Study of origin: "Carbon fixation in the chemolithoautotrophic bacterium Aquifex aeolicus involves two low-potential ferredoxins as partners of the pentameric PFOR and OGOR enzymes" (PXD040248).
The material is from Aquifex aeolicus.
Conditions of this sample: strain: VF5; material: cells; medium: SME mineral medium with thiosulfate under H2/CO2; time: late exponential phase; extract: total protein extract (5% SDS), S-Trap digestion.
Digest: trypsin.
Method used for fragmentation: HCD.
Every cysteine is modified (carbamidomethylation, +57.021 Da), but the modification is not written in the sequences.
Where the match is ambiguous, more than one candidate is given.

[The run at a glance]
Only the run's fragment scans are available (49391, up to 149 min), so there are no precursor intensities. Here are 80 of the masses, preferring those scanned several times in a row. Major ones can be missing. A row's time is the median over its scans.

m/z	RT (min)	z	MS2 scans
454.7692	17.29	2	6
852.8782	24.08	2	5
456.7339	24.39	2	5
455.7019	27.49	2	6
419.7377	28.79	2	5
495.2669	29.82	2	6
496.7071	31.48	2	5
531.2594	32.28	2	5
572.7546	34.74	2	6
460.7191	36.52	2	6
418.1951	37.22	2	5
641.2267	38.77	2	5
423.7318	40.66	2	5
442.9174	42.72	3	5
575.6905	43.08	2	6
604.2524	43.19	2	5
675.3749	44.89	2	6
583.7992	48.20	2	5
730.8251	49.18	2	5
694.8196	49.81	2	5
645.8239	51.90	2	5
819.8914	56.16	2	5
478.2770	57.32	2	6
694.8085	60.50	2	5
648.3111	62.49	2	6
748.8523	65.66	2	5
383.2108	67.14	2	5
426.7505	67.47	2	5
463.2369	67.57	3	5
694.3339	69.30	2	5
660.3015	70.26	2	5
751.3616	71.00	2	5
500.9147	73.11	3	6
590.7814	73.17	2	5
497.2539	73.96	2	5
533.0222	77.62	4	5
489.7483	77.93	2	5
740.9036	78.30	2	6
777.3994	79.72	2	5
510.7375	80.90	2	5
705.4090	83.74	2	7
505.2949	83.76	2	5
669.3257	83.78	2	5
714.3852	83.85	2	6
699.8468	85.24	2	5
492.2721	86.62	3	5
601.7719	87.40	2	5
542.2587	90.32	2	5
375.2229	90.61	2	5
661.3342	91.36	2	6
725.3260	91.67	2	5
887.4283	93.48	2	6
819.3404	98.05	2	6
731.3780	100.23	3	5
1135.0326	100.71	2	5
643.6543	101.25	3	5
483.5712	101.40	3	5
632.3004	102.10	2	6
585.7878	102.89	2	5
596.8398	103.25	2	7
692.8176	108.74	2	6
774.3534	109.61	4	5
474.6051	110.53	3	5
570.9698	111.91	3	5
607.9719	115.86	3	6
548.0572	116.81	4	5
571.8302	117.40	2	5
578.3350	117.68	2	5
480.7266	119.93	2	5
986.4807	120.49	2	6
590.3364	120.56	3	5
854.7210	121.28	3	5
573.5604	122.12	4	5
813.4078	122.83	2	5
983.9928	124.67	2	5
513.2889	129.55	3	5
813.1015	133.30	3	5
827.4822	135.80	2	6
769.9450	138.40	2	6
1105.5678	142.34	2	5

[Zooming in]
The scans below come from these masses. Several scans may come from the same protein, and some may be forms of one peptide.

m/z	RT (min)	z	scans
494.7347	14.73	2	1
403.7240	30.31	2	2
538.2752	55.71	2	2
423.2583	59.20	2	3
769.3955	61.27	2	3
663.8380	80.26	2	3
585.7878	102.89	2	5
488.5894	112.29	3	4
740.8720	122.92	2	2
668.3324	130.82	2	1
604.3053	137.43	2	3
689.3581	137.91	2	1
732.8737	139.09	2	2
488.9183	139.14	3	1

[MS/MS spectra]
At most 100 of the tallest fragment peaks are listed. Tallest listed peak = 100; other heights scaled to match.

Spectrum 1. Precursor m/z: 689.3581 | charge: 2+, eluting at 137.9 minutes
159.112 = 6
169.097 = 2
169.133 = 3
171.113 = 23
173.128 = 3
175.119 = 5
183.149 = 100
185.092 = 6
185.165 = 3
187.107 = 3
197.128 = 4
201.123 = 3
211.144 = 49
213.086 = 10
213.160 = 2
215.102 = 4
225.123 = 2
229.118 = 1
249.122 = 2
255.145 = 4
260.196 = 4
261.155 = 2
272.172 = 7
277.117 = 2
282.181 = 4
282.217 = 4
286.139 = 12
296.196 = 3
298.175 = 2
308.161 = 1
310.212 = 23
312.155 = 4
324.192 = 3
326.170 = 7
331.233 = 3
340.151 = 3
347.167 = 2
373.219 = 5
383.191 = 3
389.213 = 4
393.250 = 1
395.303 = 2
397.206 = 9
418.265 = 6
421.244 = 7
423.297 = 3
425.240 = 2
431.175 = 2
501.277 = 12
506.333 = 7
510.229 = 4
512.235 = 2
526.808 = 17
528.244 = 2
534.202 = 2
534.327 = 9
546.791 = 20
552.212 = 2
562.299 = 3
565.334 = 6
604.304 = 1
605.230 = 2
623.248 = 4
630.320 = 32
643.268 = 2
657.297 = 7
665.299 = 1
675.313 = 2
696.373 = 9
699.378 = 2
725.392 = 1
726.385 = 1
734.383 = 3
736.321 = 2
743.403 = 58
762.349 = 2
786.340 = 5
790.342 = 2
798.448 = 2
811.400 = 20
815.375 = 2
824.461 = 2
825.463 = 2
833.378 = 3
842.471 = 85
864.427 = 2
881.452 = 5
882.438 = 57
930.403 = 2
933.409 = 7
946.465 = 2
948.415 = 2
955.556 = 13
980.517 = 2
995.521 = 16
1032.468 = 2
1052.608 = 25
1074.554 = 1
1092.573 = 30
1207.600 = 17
Match: AVDPIADMFSAIK [very high, 99%]
Protein: Small ribosomal subunit protein uS8 (rpsH, O67566)
Fragment matches: b2 (171.113); y2 (260.196); internal PIA (282.181); b3 (286.139); internal VDP (312.155); internal DPI (326.170); y3 (331.233); b4 (383.191); internal DPIA (397.206); y4 (418.265); internal VDPI (425.240); internal PIADM (528.244); y10(2+) (546.791); y5 (565.334); y11(2+) (604.304); internal PIADMF (675.313); y6 (696.373); y7 (811.400); y8-H2O (864.427); y8 (882.438); y9 (995.521); y10-H2O (1074.554); y10 (1092.573); y11 (1207.600)

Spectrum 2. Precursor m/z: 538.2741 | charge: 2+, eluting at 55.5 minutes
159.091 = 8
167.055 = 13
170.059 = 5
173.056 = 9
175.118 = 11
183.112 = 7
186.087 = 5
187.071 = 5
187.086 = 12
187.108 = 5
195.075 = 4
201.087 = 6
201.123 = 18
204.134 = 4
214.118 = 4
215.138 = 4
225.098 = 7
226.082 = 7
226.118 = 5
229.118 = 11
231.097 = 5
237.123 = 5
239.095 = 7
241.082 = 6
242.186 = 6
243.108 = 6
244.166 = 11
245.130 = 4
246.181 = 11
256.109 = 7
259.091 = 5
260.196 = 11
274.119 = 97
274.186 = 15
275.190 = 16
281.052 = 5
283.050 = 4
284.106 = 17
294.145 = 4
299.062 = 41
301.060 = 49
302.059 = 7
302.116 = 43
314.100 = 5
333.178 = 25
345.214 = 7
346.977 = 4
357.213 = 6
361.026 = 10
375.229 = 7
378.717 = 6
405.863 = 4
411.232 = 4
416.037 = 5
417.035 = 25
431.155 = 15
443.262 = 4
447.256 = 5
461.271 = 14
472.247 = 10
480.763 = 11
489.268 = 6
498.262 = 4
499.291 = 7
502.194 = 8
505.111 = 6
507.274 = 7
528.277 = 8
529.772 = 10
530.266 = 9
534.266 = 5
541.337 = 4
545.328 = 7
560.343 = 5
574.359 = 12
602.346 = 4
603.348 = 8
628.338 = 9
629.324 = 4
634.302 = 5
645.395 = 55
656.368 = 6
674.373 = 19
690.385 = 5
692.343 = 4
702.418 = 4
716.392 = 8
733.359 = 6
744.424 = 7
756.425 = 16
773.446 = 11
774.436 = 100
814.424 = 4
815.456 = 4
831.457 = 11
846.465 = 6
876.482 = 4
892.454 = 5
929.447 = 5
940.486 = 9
Match: DWEALKGEK [very high, 99%]
Protein: Small ribosomal subunit protein uS8 (rpsH, O67566)
Fragment matches: W immonium (159.091); internal GE (187.071); internal EA (201.087); internal LK (242.186); a2 (274.119); b2-H2O (284.106); b2 (302.116); y3 (333.178); y7-H2O(2+) (378.717); b3 (431.155); y4-H2O (443.262); y4 (461.271); y8-NH3(2+) (472.247); y8(2+) (480.763); b4 (502.194); y5 (574.359); y6 (645.395); y7-H2O (756.425); y7 (774.436); b8 (929.447)

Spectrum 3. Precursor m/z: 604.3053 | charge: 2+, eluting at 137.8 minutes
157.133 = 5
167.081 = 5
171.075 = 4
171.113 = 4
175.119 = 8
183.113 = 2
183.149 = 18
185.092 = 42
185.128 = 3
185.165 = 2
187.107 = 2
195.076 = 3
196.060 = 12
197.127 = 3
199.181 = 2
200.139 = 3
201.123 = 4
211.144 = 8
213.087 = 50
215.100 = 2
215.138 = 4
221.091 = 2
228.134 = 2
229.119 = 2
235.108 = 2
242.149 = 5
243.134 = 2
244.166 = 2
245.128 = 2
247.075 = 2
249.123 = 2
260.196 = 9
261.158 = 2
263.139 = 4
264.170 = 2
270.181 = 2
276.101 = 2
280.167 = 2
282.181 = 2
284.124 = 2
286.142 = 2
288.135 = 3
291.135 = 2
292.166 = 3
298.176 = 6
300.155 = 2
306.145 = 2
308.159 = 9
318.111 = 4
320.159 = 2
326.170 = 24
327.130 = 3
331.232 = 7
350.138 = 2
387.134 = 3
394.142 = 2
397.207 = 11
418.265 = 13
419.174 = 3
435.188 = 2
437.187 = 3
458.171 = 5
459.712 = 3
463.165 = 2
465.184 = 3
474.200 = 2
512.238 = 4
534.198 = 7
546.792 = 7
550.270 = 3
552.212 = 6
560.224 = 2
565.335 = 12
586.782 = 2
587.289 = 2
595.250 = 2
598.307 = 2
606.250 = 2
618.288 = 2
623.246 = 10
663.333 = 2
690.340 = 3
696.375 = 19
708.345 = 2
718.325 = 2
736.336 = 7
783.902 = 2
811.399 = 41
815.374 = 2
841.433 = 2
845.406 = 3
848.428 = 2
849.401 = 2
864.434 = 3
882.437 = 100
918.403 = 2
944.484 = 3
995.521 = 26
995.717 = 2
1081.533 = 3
Compared with scan 1, this peptide measures about 170.11 Da lighter. The peaks in common include that scan's y3, y4, y5, y6, y7, y8, y9 and y10(2+). Shifted by that mass: that scan's b4 to 213.087 (b2 here).
Match: DPIADMFSAIK [very high, 99%]
Protein: Small ribosomal subunit protein uS8 (rpsH, O67566)
Fragment matches: internal IA-CO (157.133); internal PI-CO (183.149); a2 (185.092); internal IA (185.128); b2-H2O (195.076); internal PI (211.144); b2 (213.087); internal FS (235.108); internal DM (247.075); y2 (260.196); internal PIA (282.181); internal FSA-H2O (288.135); a3 (298.176); internal IAD (300.155); internal FSA (306.145); b3-H2O (308.159); internal ADM (318.111); b3 (326.170); y3 (331.232); internal DMF (394.142); b4 (397.207); y4 (418.265); internal MFSA (437.187); b5 (512.238); y10(2+) (546.792); y5 (565.335); y6 (696.375); y7 (811.399); y8-H2O (864.434); y8 (882.437); y9 (995.521)

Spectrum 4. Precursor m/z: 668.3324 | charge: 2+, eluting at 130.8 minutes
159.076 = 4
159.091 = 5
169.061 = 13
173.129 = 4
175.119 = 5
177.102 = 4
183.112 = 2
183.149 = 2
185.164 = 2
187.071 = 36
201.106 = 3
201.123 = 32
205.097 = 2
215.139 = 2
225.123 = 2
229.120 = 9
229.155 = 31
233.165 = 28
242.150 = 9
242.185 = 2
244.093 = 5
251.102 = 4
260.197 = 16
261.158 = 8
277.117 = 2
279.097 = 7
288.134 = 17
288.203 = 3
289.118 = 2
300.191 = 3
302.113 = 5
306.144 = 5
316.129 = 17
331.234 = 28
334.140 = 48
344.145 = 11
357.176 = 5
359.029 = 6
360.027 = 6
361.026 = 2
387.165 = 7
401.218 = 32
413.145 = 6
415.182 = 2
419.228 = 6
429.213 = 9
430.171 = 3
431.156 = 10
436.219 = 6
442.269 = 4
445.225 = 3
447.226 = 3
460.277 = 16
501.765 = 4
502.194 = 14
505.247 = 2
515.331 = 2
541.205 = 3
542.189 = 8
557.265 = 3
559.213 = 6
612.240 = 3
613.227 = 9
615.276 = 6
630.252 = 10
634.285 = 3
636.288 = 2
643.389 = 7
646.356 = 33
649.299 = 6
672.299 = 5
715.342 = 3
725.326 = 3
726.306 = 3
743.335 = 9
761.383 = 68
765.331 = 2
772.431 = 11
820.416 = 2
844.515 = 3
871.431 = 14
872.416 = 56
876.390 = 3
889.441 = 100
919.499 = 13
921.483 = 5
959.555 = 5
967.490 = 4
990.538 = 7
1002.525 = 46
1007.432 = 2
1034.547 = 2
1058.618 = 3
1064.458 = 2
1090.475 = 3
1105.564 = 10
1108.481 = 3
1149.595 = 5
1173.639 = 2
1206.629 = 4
Match: EGFIQDWEALK [very high, 99%]
Protein: Small ribosomal subunit protein uS8 (rpsH, O67566)
Fragment matches: a2 (159.076); W immonium (159.091); b2-H2O (169.061); internal GF-CO (177.102); b2 (187.071); internal GF (205.097); internal FI-CO (233.165); internal IQ (242.150); y2-H2O (242.185); internal QD (244.093); y2 (260.197); internal FI (261.158); internal DW (302.113); a3 (306.144); b3-H2O (316.129); y3 (331.234); b3 (334.140); internal IQD (357.176); internal WEA (387.165); internal DWE-H2O (413.145); a4 (419.228); b4-H2O (429.213); internal QDW (430.171); internal DWE (431.156); y7-H2O(2+) (436.219); y4-H2O (442.269); y7(2+) (445.225); b4 (447.226); y4 (460.277); y8(2+) (501.765); internal DWEA (502.194); internal QDWE (559.213); y5 (646.356); b6-H2O (672.299); y6 (761.383); y7-H2O (871.431); y7-NH3 (872.416); b7 (876.390); y7 (889.441); y8 (1002.525); y9 (1149.595)
Looks chimeric with: DLDAFEQNLIR, 2+, precursor 667.34. Ions: y1 (175.119); b2 (229.120); y2 (288.203); b3 (344.145); b4 (415.182); y4 (515.331); y5 (643.389); y6 (772.431); y7 (919.499); y8 (990.538); y9 (1105.564)

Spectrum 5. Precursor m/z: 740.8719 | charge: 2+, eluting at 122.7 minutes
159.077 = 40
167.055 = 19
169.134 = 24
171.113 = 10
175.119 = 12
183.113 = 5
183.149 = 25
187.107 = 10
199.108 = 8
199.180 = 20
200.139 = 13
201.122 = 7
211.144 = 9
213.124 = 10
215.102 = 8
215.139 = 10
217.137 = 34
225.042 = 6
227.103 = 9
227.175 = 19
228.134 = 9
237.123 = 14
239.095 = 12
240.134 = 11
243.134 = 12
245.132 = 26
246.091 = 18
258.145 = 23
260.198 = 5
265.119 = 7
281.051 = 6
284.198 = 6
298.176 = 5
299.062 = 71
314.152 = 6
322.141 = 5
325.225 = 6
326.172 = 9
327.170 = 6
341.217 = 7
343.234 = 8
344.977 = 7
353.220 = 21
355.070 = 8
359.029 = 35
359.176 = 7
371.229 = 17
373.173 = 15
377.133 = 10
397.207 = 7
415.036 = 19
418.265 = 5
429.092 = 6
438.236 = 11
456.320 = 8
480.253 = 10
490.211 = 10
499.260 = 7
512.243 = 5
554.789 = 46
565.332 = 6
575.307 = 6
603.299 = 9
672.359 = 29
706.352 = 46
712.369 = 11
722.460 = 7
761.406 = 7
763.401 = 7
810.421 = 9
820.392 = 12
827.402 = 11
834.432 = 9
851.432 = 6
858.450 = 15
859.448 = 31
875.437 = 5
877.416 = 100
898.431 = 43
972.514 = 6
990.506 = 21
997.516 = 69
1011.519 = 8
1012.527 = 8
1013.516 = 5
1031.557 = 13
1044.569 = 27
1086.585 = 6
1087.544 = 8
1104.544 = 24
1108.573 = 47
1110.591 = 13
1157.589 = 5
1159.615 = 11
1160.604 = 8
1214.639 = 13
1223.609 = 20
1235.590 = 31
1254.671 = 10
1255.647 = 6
Compared with scan 1, this peptide measures about 103.03 Da heavier. Shared peaks include scan 1's y2, y4 and y5.
Match: SAVDPIADM(ox)FSAIK [very high, 99%]
Protein: Small ribosomal subunit protein uS8 (rpsH, O67566)
Fragment matches: b2 (159.077); b3-H2O (240.134); b3 (258.145); y2 (260.198); b4 (373.173); y4 (418.265); y10(2+) (554.789); y5 (565.332); y11-H2O(2+) (603.299); y6 (712.369); y7-CH4SO (763.401); y7 (827.402); y8-CH4SO (834.432); y8 (898.431); y9 (1011.519); y9+i (1012.527); y10-CH4SO (1044.569); y10 (1108.573); y11 (1223.609)
Looks chimeric with: IMMNIGNPESAFR, 2+, precursor 740.36. Ions: y1 (175.119); b2 (245.132); y4 (480.253); y6 (706.352); y7 (820.392); y8 (877.416); y9 (990.506); y10 (1104.544); y11 (1235.590)

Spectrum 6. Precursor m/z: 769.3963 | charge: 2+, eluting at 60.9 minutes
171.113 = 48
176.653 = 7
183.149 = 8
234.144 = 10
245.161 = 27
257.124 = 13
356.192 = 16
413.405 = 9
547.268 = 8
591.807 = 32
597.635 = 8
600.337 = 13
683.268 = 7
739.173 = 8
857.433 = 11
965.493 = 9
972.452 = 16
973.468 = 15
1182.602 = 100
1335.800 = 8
Match: no confident match

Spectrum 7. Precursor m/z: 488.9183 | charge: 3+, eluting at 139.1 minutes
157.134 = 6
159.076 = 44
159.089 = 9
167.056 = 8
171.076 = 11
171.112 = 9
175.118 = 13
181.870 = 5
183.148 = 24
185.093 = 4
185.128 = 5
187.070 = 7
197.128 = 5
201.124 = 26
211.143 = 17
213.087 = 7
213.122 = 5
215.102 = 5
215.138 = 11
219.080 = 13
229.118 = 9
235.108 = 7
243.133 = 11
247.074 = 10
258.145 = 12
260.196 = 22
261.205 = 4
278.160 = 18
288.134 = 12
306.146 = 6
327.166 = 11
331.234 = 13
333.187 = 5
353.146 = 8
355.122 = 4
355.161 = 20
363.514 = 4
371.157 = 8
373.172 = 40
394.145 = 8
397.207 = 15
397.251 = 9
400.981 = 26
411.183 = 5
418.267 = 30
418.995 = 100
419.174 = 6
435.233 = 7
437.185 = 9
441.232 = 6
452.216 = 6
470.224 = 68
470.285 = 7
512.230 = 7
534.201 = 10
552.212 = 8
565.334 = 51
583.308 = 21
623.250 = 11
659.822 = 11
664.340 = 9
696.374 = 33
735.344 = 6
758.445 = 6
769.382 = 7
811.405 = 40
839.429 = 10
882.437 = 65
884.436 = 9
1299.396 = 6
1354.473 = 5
Relative to scan 5, this peptide measures about 16.00 Da lighter. Recurring here: scan 5's b2, b3, b4, y2, y4 and y5. Shifted by that mass: that scan's y6 to 696.374, y7 to 811.405, y8 to 882.437.
Match: SAVDPIADMFSAIK [very high, 99%]
Protein: Small ribosomal subunit protein uS8 (rpsH, O67566)
Fragment matches: internal IA-CO (157.134); b2 (159.076); internal AV (171.112); internal PI-CO (183.148); internal DP-CO (185.093); internal IA (185.128); internal AD (187.070); y4-NH3(2+) (201.124); internal PI (211.143); internal DP (213.087); internal VD (215.102); internal DM-CO (219.080); internal FS (235.108); internal DM (247.074); b3 (258.145); y2 (260.196); internal FSA-H2O (288.134); internal FSA (306.146); y3 (331.234); b4-H2O (355.161); b4 (373.172); internal DMF (394.145); internal DPIA (397.207); y4 (418.267); internal MFSA (437.185); b5-H2O (452.216); b5 (470.224); y5 (565.334); b6 (583.308); y6 (696.374); y7 (811.405); y8 (882.437)

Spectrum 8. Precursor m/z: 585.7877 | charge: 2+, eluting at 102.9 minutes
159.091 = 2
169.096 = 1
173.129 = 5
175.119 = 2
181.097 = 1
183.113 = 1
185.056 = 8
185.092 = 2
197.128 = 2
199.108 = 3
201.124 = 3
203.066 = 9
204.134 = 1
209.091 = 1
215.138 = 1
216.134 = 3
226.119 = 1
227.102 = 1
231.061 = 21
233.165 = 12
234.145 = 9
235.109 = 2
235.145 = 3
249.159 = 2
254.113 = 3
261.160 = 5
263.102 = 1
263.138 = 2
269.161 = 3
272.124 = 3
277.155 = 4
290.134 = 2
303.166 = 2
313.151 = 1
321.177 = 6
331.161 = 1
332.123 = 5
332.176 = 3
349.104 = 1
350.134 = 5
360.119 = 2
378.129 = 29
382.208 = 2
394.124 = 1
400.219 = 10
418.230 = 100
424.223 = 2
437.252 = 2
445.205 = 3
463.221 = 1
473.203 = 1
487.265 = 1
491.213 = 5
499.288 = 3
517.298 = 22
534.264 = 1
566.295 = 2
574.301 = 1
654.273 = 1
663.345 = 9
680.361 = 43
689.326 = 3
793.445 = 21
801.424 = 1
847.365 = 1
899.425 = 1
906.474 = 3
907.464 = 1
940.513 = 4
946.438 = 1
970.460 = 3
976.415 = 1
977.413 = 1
Match: DDFLYVPSSK [very high, 99%]
Protein: Small ribosomal subunit protein uS8 (rpsH, O67566)
Fragment matches: internal PS (185.092); internal VP (197.128); a2 (203.066); y2-H2O (216.134); b2 (231.061); internal FL-CO (233.165); y2 (234.145); internal DF-CO (235.109); internal YV-CO (235.145); internal LY-CO (249.159); internal PSS-H2O (254.113); internal FL (261.160); internal DF (263.102); internal YV (263.138); internal PSS (272.124); internal LY (277.155); y3-H2O (303.166); y3 (321.177); a3 (350.134); b3-H2O (360.119); b3 (378.129); y4-H2O (400.219); y4 (418.230); internal FLY (424.223); a4 (463.221); b4-H2O (473.203); b4 (491.213); y5-H2O (499.288); y5 (517.298); b5 (654.273); y6 (680.361); y7 (793.445); y8 (940.513)

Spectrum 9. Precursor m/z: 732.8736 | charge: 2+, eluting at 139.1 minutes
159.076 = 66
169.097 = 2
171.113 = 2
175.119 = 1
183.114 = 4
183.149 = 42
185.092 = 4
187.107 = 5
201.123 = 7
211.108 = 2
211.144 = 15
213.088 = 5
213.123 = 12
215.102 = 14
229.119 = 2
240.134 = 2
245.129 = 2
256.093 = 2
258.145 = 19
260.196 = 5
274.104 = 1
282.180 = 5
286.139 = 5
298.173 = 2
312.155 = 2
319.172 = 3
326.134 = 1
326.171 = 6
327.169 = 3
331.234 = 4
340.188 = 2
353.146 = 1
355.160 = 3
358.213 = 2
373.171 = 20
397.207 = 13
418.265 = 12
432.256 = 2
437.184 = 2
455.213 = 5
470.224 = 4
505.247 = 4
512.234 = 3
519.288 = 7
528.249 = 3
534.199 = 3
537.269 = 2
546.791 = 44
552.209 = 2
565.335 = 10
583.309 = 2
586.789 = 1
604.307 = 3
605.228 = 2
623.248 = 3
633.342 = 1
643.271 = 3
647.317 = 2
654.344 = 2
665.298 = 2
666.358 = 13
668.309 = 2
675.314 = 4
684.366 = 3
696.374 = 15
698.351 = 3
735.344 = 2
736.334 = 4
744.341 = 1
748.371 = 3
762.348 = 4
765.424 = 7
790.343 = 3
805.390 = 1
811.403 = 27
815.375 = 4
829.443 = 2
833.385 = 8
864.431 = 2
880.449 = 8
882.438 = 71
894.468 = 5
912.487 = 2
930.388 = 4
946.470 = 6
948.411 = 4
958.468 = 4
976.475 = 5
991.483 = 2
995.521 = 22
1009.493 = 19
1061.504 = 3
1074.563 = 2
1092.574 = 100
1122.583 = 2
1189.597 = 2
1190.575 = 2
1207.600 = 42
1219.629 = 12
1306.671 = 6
The same neutral mass as scan 7, at another charge and at about the same time. Shared peaks include scan 7's b6, y2, y3, y4, y5, y6, y7 and y8.
Match: SAVDPIADMFSAIK [very high, 99%]
Protein: Small ribosomal subunit protein uS8 (rpsH, O67566)
Fragment matches: b2 (159.076); internal AV (171.113); internal PI-CO (183.149); internal DP-CO (185.092); internal VD-CO (187.107); internal PI (211.144); internal DP (213.088); internal VD (215.102); b3-H2O (240.134); b3 (258.145); y2 (260.196); internal PIA (282.180); internal AVD (286.139); internal VDP (312.155); internal DPI (326.171); y3 (331.234); b4-H2O (355.160); b4 (373.171); internal DPIA (397.207); y4 (418.265); internal MFSA (437.184); b5 (470.224); internal PIADM (528.249); y10(2+) (546.791); y5 (565.335); b6 (583.309); y11(2+) (604.307); b7 (654.344); internal PIADMF (675.314); y6 (696.374); y7 (811.403); y8-H2O (864.431); y8 (882.438); y9 (995.521); y10-H2O (1074.563); y10 (1092.574); y11-H2O (1189.597); y11-NH3 (1190.575); y11 (1207.600); y12 (1306.671)

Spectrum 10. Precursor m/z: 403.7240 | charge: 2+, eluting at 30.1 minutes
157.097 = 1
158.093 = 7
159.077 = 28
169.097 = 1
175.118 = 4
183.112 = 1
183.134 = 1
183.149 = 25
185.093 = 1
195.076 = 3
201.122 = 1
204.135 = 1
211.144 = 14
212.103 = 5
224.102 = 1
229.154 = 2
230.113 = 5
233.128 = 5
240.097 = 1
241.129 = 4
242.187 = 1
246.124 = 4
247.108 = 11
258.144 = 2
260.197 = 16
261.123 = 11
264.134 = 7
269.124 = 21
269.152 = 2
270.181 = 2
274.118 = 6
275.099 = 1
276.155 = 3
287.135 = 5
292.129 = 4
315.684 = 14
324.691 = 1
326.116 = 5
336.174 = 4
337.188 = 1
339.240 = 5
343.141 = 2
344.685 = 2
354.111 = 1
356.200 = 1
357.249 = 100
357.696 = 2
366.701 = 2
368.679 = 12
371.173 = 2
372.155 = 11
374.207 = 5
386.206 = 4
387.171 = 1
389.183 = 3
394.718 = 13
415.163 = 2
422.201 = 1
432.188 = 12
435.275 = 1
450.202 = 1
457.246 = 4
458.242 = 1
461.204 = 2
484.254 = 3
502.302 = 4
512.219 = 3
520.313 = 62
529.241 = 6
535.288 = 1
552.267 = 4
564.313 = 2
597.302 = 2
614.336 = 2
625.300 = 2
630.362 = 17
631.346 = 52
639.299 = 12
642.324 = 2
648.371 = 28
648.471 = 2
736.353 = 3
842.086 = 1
Match: GTQYPIK [very high, 98%]
Protein: Small ribosomal subunit protein uS8 (rpsH, O67566)
Fragment matches: b2 (159.077); internal PI-CO (183.149); internal PI (211.144); internal TQ-H2O (212.103); internal TQ (230.113); internal YP-CO (233.128); y2-H2O (242.187); y2 (260.197); internal YP (261.123); internal QY-CO (264.134); b3-H2O (269.124); b3 (287.135); internal QY (292.129); y5(2+) (324.691); y3-H2O (339.240); y3 (357.249); y6-NH3(2+) (366.701); internal YPI (374.207); internal QYP (389.183); parent-H2O(2+) (394.718); a4 (422.201); b4-H2O (432.188); b4 (450.202); y4-H2O (502.302); y4 (520.313); b5-H2O (529.241); y5-NH3 (631.346); b6-H2O (642.324); y5 (648.371)

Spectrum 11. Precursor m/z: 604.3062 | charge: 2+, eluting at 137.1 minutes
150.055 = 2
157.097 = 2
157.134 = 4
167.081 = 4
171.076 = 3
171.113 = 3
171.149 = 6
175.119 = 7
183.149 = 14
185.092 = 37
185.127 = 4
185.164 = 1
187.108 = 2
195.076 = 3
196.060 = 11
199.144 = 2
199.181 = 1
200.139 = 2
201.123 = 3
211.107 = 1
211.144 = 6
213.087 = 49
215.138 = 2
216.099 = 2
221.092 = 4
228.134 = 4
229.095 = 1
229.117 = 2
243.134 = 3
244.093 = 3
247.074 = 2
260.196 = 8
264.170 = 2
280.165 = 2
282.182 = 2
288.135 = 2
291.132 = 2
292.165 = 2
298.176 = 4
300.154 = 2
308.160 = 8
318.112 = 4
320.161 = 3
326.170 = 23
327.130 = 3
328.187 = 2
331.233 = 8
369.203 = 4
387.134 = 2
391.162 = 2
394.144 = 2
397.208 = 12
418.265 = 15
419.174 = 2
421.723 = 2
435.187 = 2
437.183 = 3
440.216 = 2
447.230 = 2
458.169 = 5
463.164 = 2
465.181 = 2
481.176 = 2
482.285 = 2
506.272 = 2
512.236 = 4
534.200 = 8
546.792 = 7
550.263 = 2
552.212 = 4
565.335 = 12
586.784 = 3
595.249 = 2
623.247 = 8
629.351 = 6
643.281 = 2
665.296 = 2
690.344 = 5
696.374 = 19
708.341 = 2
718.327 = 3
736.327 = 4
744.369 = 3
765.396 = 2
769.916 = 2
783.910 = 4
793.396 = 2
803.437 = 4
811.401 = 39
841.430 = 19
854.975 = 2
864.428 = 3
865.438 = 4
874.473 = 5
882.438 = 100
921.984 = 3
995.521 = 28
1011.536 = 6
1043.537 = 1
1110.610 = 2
Same precursor as scan 3. Recurring here: scan 3's y3, y4, y5, y6, y7, y8, y9 and y10(2+).
Match: DPIADMFSAIK [very high, 99%]
Protein: Small ribosomal subunit protein uS8 (rpsH, O67566)
Fragment matches: internal IA-CO (157.134); internal PI-CO (183.149); a2 (185.092); internal IA (185.127); b2-H2O (195.076); internal PI (211.144); b2 (213.087); internal DM (247.074); y2 (260.196); internal PIA (282.182); a3 (298.176); internal IAD (300.154); b3-H2O (308.160); internal ADM (318.112); b3 (326.170); y3 (331.233); internal DMF (394.144); b4 (397.208); y4 (418.265); internal MFSA (437.183); internal ADMF (465.181); internal DMFS (481.176); b5 (512.236); y10(2+) (546.792); y5 (565.335); b6 (643.281); y6 (696.374); y7-H2O (793.396); y7 (811.401); y8-H2O (864.428); y8 (882.438); y9 (995.521)

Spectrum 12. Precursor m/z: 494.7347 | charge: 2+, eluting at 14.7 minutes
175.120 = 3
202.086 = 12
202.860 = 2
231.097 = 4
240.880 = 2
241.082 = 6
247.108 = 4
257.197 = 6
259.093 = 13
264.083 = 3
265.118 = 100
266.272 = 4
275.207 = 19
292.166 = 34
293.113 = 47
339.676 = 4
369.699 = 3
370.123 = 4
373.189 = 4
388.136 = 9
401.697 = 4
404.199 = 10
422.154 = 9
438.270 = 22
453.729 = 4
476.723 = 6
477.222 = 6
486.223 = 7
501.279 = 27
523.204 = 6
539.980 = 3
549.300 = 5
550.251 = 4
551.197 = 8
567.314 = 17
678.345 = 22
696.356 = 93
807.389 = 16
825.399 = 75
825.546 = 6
Match: YEEEYKK [very high, 99%]
Protein: Small ribosomal subunit protein uS8 (rpsH, O67566)
Fragment matches: internal EE-CO (231.097); internal EE-H2O (241.082); y2-H2O (257.197); internal EE (259.093); a2 (265.118); y2 (275.207); internal YK (292.166); b2 (293.113); y5-H2O(2+) (339.676); internal EEE-H2O (370.123); internal EEE (388.136); y6-H2O(2+) (404.199); b3 (422.154); y3 (438.270); parent-NH3(2+) (486.223); a4 (523.204); y4-H2O (549.300); internal EEYK (550.251); b4 (551.197); y4 (567.314); y5-H2O (678.345); y5 (696.356); y6-H2O (807.389); y6 (825.399)

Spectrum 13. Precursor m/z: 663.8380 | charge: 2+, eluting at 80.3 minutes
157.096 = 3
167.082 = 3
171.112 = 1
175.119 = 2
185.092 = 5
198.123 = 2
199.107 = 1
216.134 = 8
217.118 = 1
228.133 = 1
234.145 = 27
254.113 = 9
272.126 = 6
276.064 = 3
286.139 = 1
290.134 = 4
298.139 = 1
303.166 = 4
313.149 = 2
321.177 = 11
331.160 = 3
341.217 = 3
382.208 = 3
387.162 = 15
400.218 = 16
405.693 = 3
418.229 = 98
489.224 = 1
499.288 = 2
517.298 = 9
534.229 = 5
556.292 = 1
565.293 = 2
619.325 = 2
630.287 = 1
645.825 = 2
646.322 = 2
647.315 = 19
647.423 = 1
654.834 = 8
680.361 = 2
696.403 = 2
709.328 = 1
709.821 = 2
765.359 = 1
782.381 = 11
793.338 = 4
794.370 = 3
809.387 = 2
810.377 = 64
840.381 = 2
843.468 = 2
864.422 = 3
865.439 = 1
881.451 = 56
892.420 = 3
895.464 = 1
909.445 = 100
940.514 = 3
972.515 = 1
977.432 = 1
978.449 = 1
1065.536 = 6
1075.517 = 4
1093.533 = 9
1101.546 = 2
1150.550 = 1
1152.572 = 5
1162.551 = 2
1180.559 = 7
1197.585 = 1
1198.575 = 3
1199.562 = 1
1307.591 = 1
Compared with scan 8, this peptide measures about 156.10 Da heavier. The peaks in common include that scan's y2, y3, y4, y5, y6 and y8. Shifted by that mass: scan 8's b2 to 387.162 (b3 here), b3 to 534.229 (b4 here), b4 to 647.315 (b5 here), b5 to 810.377 (b6 here).
Match: RDDFLYVPSSK [very high, 99%]
Protein: Small ribosomal subunit protein uS8 (rpsH, O67566)
Fragment matches: internal PS-CO (157.096); internal PS-H2O (167.082); internal PS (185.092); y2-H2O (216.134); y2-NH3 (217.118); y2 (234.145); internal PSS-H2O (254.113); internal PSS (272.126); y3-H2O (303.166); y3 (321.177); b3 (387.162); y4-H2O (400.218); b6(2+) (405.693); y4 (418.229); y5-H2O (499.288); y5 (517.298); b4 (534.229); b5-NH3 (630.287); b5 (647.315); parent-H2O(2+) (654.834); y6 (680.361); a6 (782.381); b6 (810.377); a7 (881.451); b7-NH3 (892.420); b7 (909.445); y8 (940.514); a9 (1065.536); b9-H2O (1075.517); b9 (1093.533); a10 (1152.572); b10-H2O (1162.551); b10 (1180.559)

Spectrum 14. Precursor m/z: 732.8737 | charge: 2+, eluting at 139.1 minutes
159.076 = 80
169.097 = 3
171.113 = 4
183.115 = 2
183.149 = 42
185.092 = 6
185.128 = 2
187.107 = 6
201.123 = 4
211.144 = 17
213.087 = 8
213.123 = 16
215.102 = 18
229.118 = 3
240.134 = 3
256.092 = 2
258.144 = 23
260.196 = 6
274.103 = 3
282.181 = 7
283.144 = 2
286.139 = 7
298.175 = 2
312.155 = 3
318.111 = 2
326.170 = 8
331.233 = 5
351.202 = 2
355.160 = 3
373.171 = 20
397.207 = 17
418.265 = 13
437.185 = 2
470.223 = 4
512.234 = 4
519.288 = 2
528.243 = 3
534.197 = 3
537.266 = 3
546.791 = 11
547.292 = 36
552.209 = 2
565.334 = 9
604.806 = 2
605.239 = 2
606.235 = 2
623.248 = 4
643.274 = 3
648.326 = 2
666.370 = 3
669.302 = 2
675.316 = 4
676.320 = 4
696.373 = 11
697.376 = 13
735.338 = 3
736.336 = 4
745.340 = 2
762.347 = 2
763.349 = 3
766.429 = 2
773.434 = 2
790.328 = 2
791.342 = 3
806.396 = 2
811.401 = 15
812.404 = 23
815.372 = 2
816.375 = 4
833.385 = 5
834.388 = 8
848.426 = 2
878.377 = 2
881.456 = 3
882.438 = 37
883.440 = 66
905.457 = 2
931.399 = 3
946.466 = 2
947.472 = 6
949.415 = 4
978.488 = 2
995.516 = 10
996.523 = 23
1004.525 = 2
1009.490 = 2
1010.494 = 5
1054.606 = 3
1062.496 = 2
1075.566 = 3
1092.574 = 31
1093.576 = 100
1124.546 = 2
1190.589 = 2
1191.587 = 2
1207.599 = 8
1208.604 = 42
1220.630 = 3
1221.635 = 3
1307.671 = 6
The same precursor as scan 9 and at about the same time. The peaks in common include that scan's y5, y6, y7, y8, y9, y10, y10(2+) and y11.
Match: SAVDPIADMFSAIK [very high, 99%]
Protein: Small ribosomal subunit protein uS8 (rpsH, O67566)
Fragment matches: b2 (159.076); b3-H2O (240.134); b3 (258.144); y2 (260.196); internal PIA (282.181); internal AVD (286.139); internal VDP (312.155); internal ADM (318.111); internal DPI (326.170); y3 (331.233); b4-H2O (355.160); b4 (373.171); internal DPIA (397.207); y4 (418.265); internal MFSA (437.185); b5 (470.223); internal PIADM (528.243); y10(2+) (546.791); y5 (565.334); internal PIADMF (675.316); y6 (696.373); y7 (811.401); y8 (882.438); y9-NH3 (978.488); y9 (995.516); y10 (1092.574); y11 (1207.599)

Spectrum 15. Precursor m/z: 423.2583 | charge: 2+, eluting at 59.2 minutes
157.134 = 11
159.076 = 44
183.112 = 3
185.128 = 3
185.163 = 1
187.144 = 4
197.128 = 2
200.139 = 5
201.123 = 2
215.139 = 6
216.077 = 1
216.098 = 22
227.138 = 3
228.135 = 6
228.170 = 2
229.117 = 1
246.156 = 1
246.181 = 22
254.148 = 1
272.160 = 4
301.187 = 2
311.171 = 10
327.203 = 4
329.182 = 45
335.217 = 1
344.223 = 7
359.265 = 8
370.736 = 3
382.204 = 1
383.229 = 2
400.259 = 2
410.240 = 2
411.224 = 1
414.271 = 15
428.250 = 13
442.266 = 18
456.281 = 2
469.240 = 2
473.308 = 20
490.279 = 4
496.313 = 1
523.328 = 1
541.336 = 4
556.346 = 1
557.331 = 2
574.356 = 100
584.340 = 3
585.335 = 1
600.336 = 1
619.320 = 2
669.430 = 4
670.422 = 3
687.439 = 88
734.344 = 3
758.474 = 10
Match: SAITNIVK [very high, 99%]
Protein: Small ribosomal subunit protein uS8 (rpsH, O67566)
Fragment matches: internal AI-CO (157.134); b2 (159.076); internal AI (185.128); internal IT-CO (187.144); internal IT-H2O (197.128); internal NI-CO (200.139); internal IT (215.139); internal TN (216.098); internal NI (228.135); y2-H2O (228.170); y2 (246.181); b3-H2O (254.148); b3 (272.160); internal ITN-H2O (311.171); internal NIV (327.203); internal ITN (329.182); y6-H2O(2+) (335.217); y6(2+) (344.223); y3 (359.265); y7-H2O(2+) (370.736); internal TNIV (428.250); internal ITNI (442.266); y4-NH3 (456.281); b5-H2O (469.240); y4 (473.308); y5-H2O (556.346); y5-NH3 (557.331); y5 (574.356); b6 (600.336); y6-H2O (669.430); y6 (687.439); y7 (758.474)

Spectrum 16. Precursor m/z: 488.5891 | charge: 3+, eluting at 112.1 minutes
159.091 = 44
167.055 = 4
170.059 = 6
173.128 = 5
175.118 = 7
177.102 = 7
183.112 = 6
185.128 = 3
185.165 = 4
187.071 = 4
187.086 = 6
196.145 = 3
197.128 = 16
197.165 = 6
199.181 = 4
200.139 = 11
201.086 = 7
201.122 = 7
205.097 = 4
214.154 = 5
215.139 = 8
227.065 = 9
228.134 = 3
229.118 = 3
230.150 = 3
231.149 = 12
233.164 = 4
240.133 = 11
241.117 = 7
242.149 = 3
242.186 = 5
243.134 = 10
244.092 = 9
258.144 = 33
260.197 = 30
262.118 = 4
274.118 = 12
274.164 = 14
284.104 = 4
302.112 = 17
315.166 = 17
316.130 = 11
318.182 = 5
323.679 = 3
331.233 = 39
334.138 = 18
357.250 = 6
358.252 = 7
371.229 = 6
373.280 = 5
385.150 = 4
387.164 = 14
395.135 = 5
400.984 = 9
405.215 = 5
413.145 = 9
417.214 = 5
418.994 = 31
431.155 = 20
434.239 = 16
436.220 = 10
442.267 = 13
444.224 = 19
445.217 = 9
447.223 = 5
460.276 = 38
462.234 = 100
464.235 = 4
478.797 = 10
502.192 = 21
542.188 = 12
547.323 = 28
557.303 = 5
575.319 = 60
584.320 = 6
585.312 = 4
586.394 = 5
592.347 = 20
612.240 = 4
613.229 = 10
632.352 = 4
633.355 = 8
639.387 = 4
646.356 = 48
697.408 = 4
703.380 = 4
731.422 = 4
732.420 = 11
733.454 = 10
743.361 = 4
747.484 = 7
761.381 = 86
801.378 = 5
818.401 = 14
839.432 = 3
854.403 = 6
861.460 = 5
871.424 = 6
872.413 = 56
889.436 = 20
Compared with scan 4, the neutral mass is about 128.10 Da heavier. Shared peaks include scan 4's y2, y3, y4, y5, y6 and y7. Shifted by that mass: scan 4's b2 to 315.166 (b3 here), b3 to 462.234 (b4 here), b4 to 575.319 (b5 here).
Match: KEGFIQDWEALK [very high, 99%]
Protein: Small ribosomal subunit protein uS8 (rpsH, O67566)
Fragment matches: W immonium (159.091); internal GF-CO (177.102); internal AL (185.128); internal EG (187.071); internal EA (201.086); internal GF (205.097); internal IQ-CO (214.154); a2 (230.150); b2-H2O (240.133); b2-NH3 (241.117); internal IQ (242.149); y2-H2O (242.186); internal QD (244.092); b2 (258.144); y2 (260.197); internal DW-CO (274.118); internal DW (302.112); b3 (315.166); internal WE (316.130); internal GFI (318.182); y5(2+) (323.679); y3 (331.233); internal EGF (334.138); internal WEA (387.164); internal DWE-H2O (413.145); internal DWE (431.155); a4 (434.239); y7-H2O(2+) (436.220); y4-H2O (442.267); b4-H2O (444.224); internal EGFI (447.223); y4 (460.276); b4 (462.234); internal DWEA (502.192); a5 (547.323); b5-H2O (557.303); b5 (575.319); y5 (646.356); b6 (703.380); y6 (761.381); b7-NH3 (801.378); b7 (818.401); y7-H2O (871.424); y7-NH3 (872.413); y7 (889.436)

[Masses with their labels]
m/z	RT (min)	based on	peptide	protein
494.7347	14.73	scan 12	YEEEYKK	rpsH
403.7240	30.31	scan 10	GTQYPIK	rpsH
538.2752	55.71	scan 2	DWEALKGEK	rpsH
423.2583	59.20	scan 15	SAITNIVK	rpsH
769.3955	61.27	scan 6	unknown	-
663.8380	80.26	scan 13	RDDFLYVPSSK	rpsH
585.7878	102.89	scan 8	DDFLYVPSSK	rpsH
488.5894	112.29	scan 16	KEGFIQDWEALK	rpsH
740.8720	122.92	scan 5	SAVDPIADM(ox)FSAIK	rpsH
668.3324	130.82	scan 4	EGFIQDWEALK	rpsH
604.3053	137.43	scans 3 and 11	DPIADMFSAIK	rpsH
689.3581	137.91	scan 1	AVDPIADMFSAIK	rpsH
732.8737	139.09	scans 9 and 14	SAVDPIADMFSAIK	rpsH
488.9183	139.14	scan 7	SAVDPIADMFSAIK	rpsH

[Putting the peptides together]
- Scans 1, 2, 3, 4, 5, 7, 8, 9, 10, 11, 12, 13, 14, 15 and 16: 11 peptides of Small ribosomal subunit protein uS8 (rpsH, O67566). These scans cover residues 2-15, 21-31, 42-63, 89-95 and 108-115 of its 168 residues.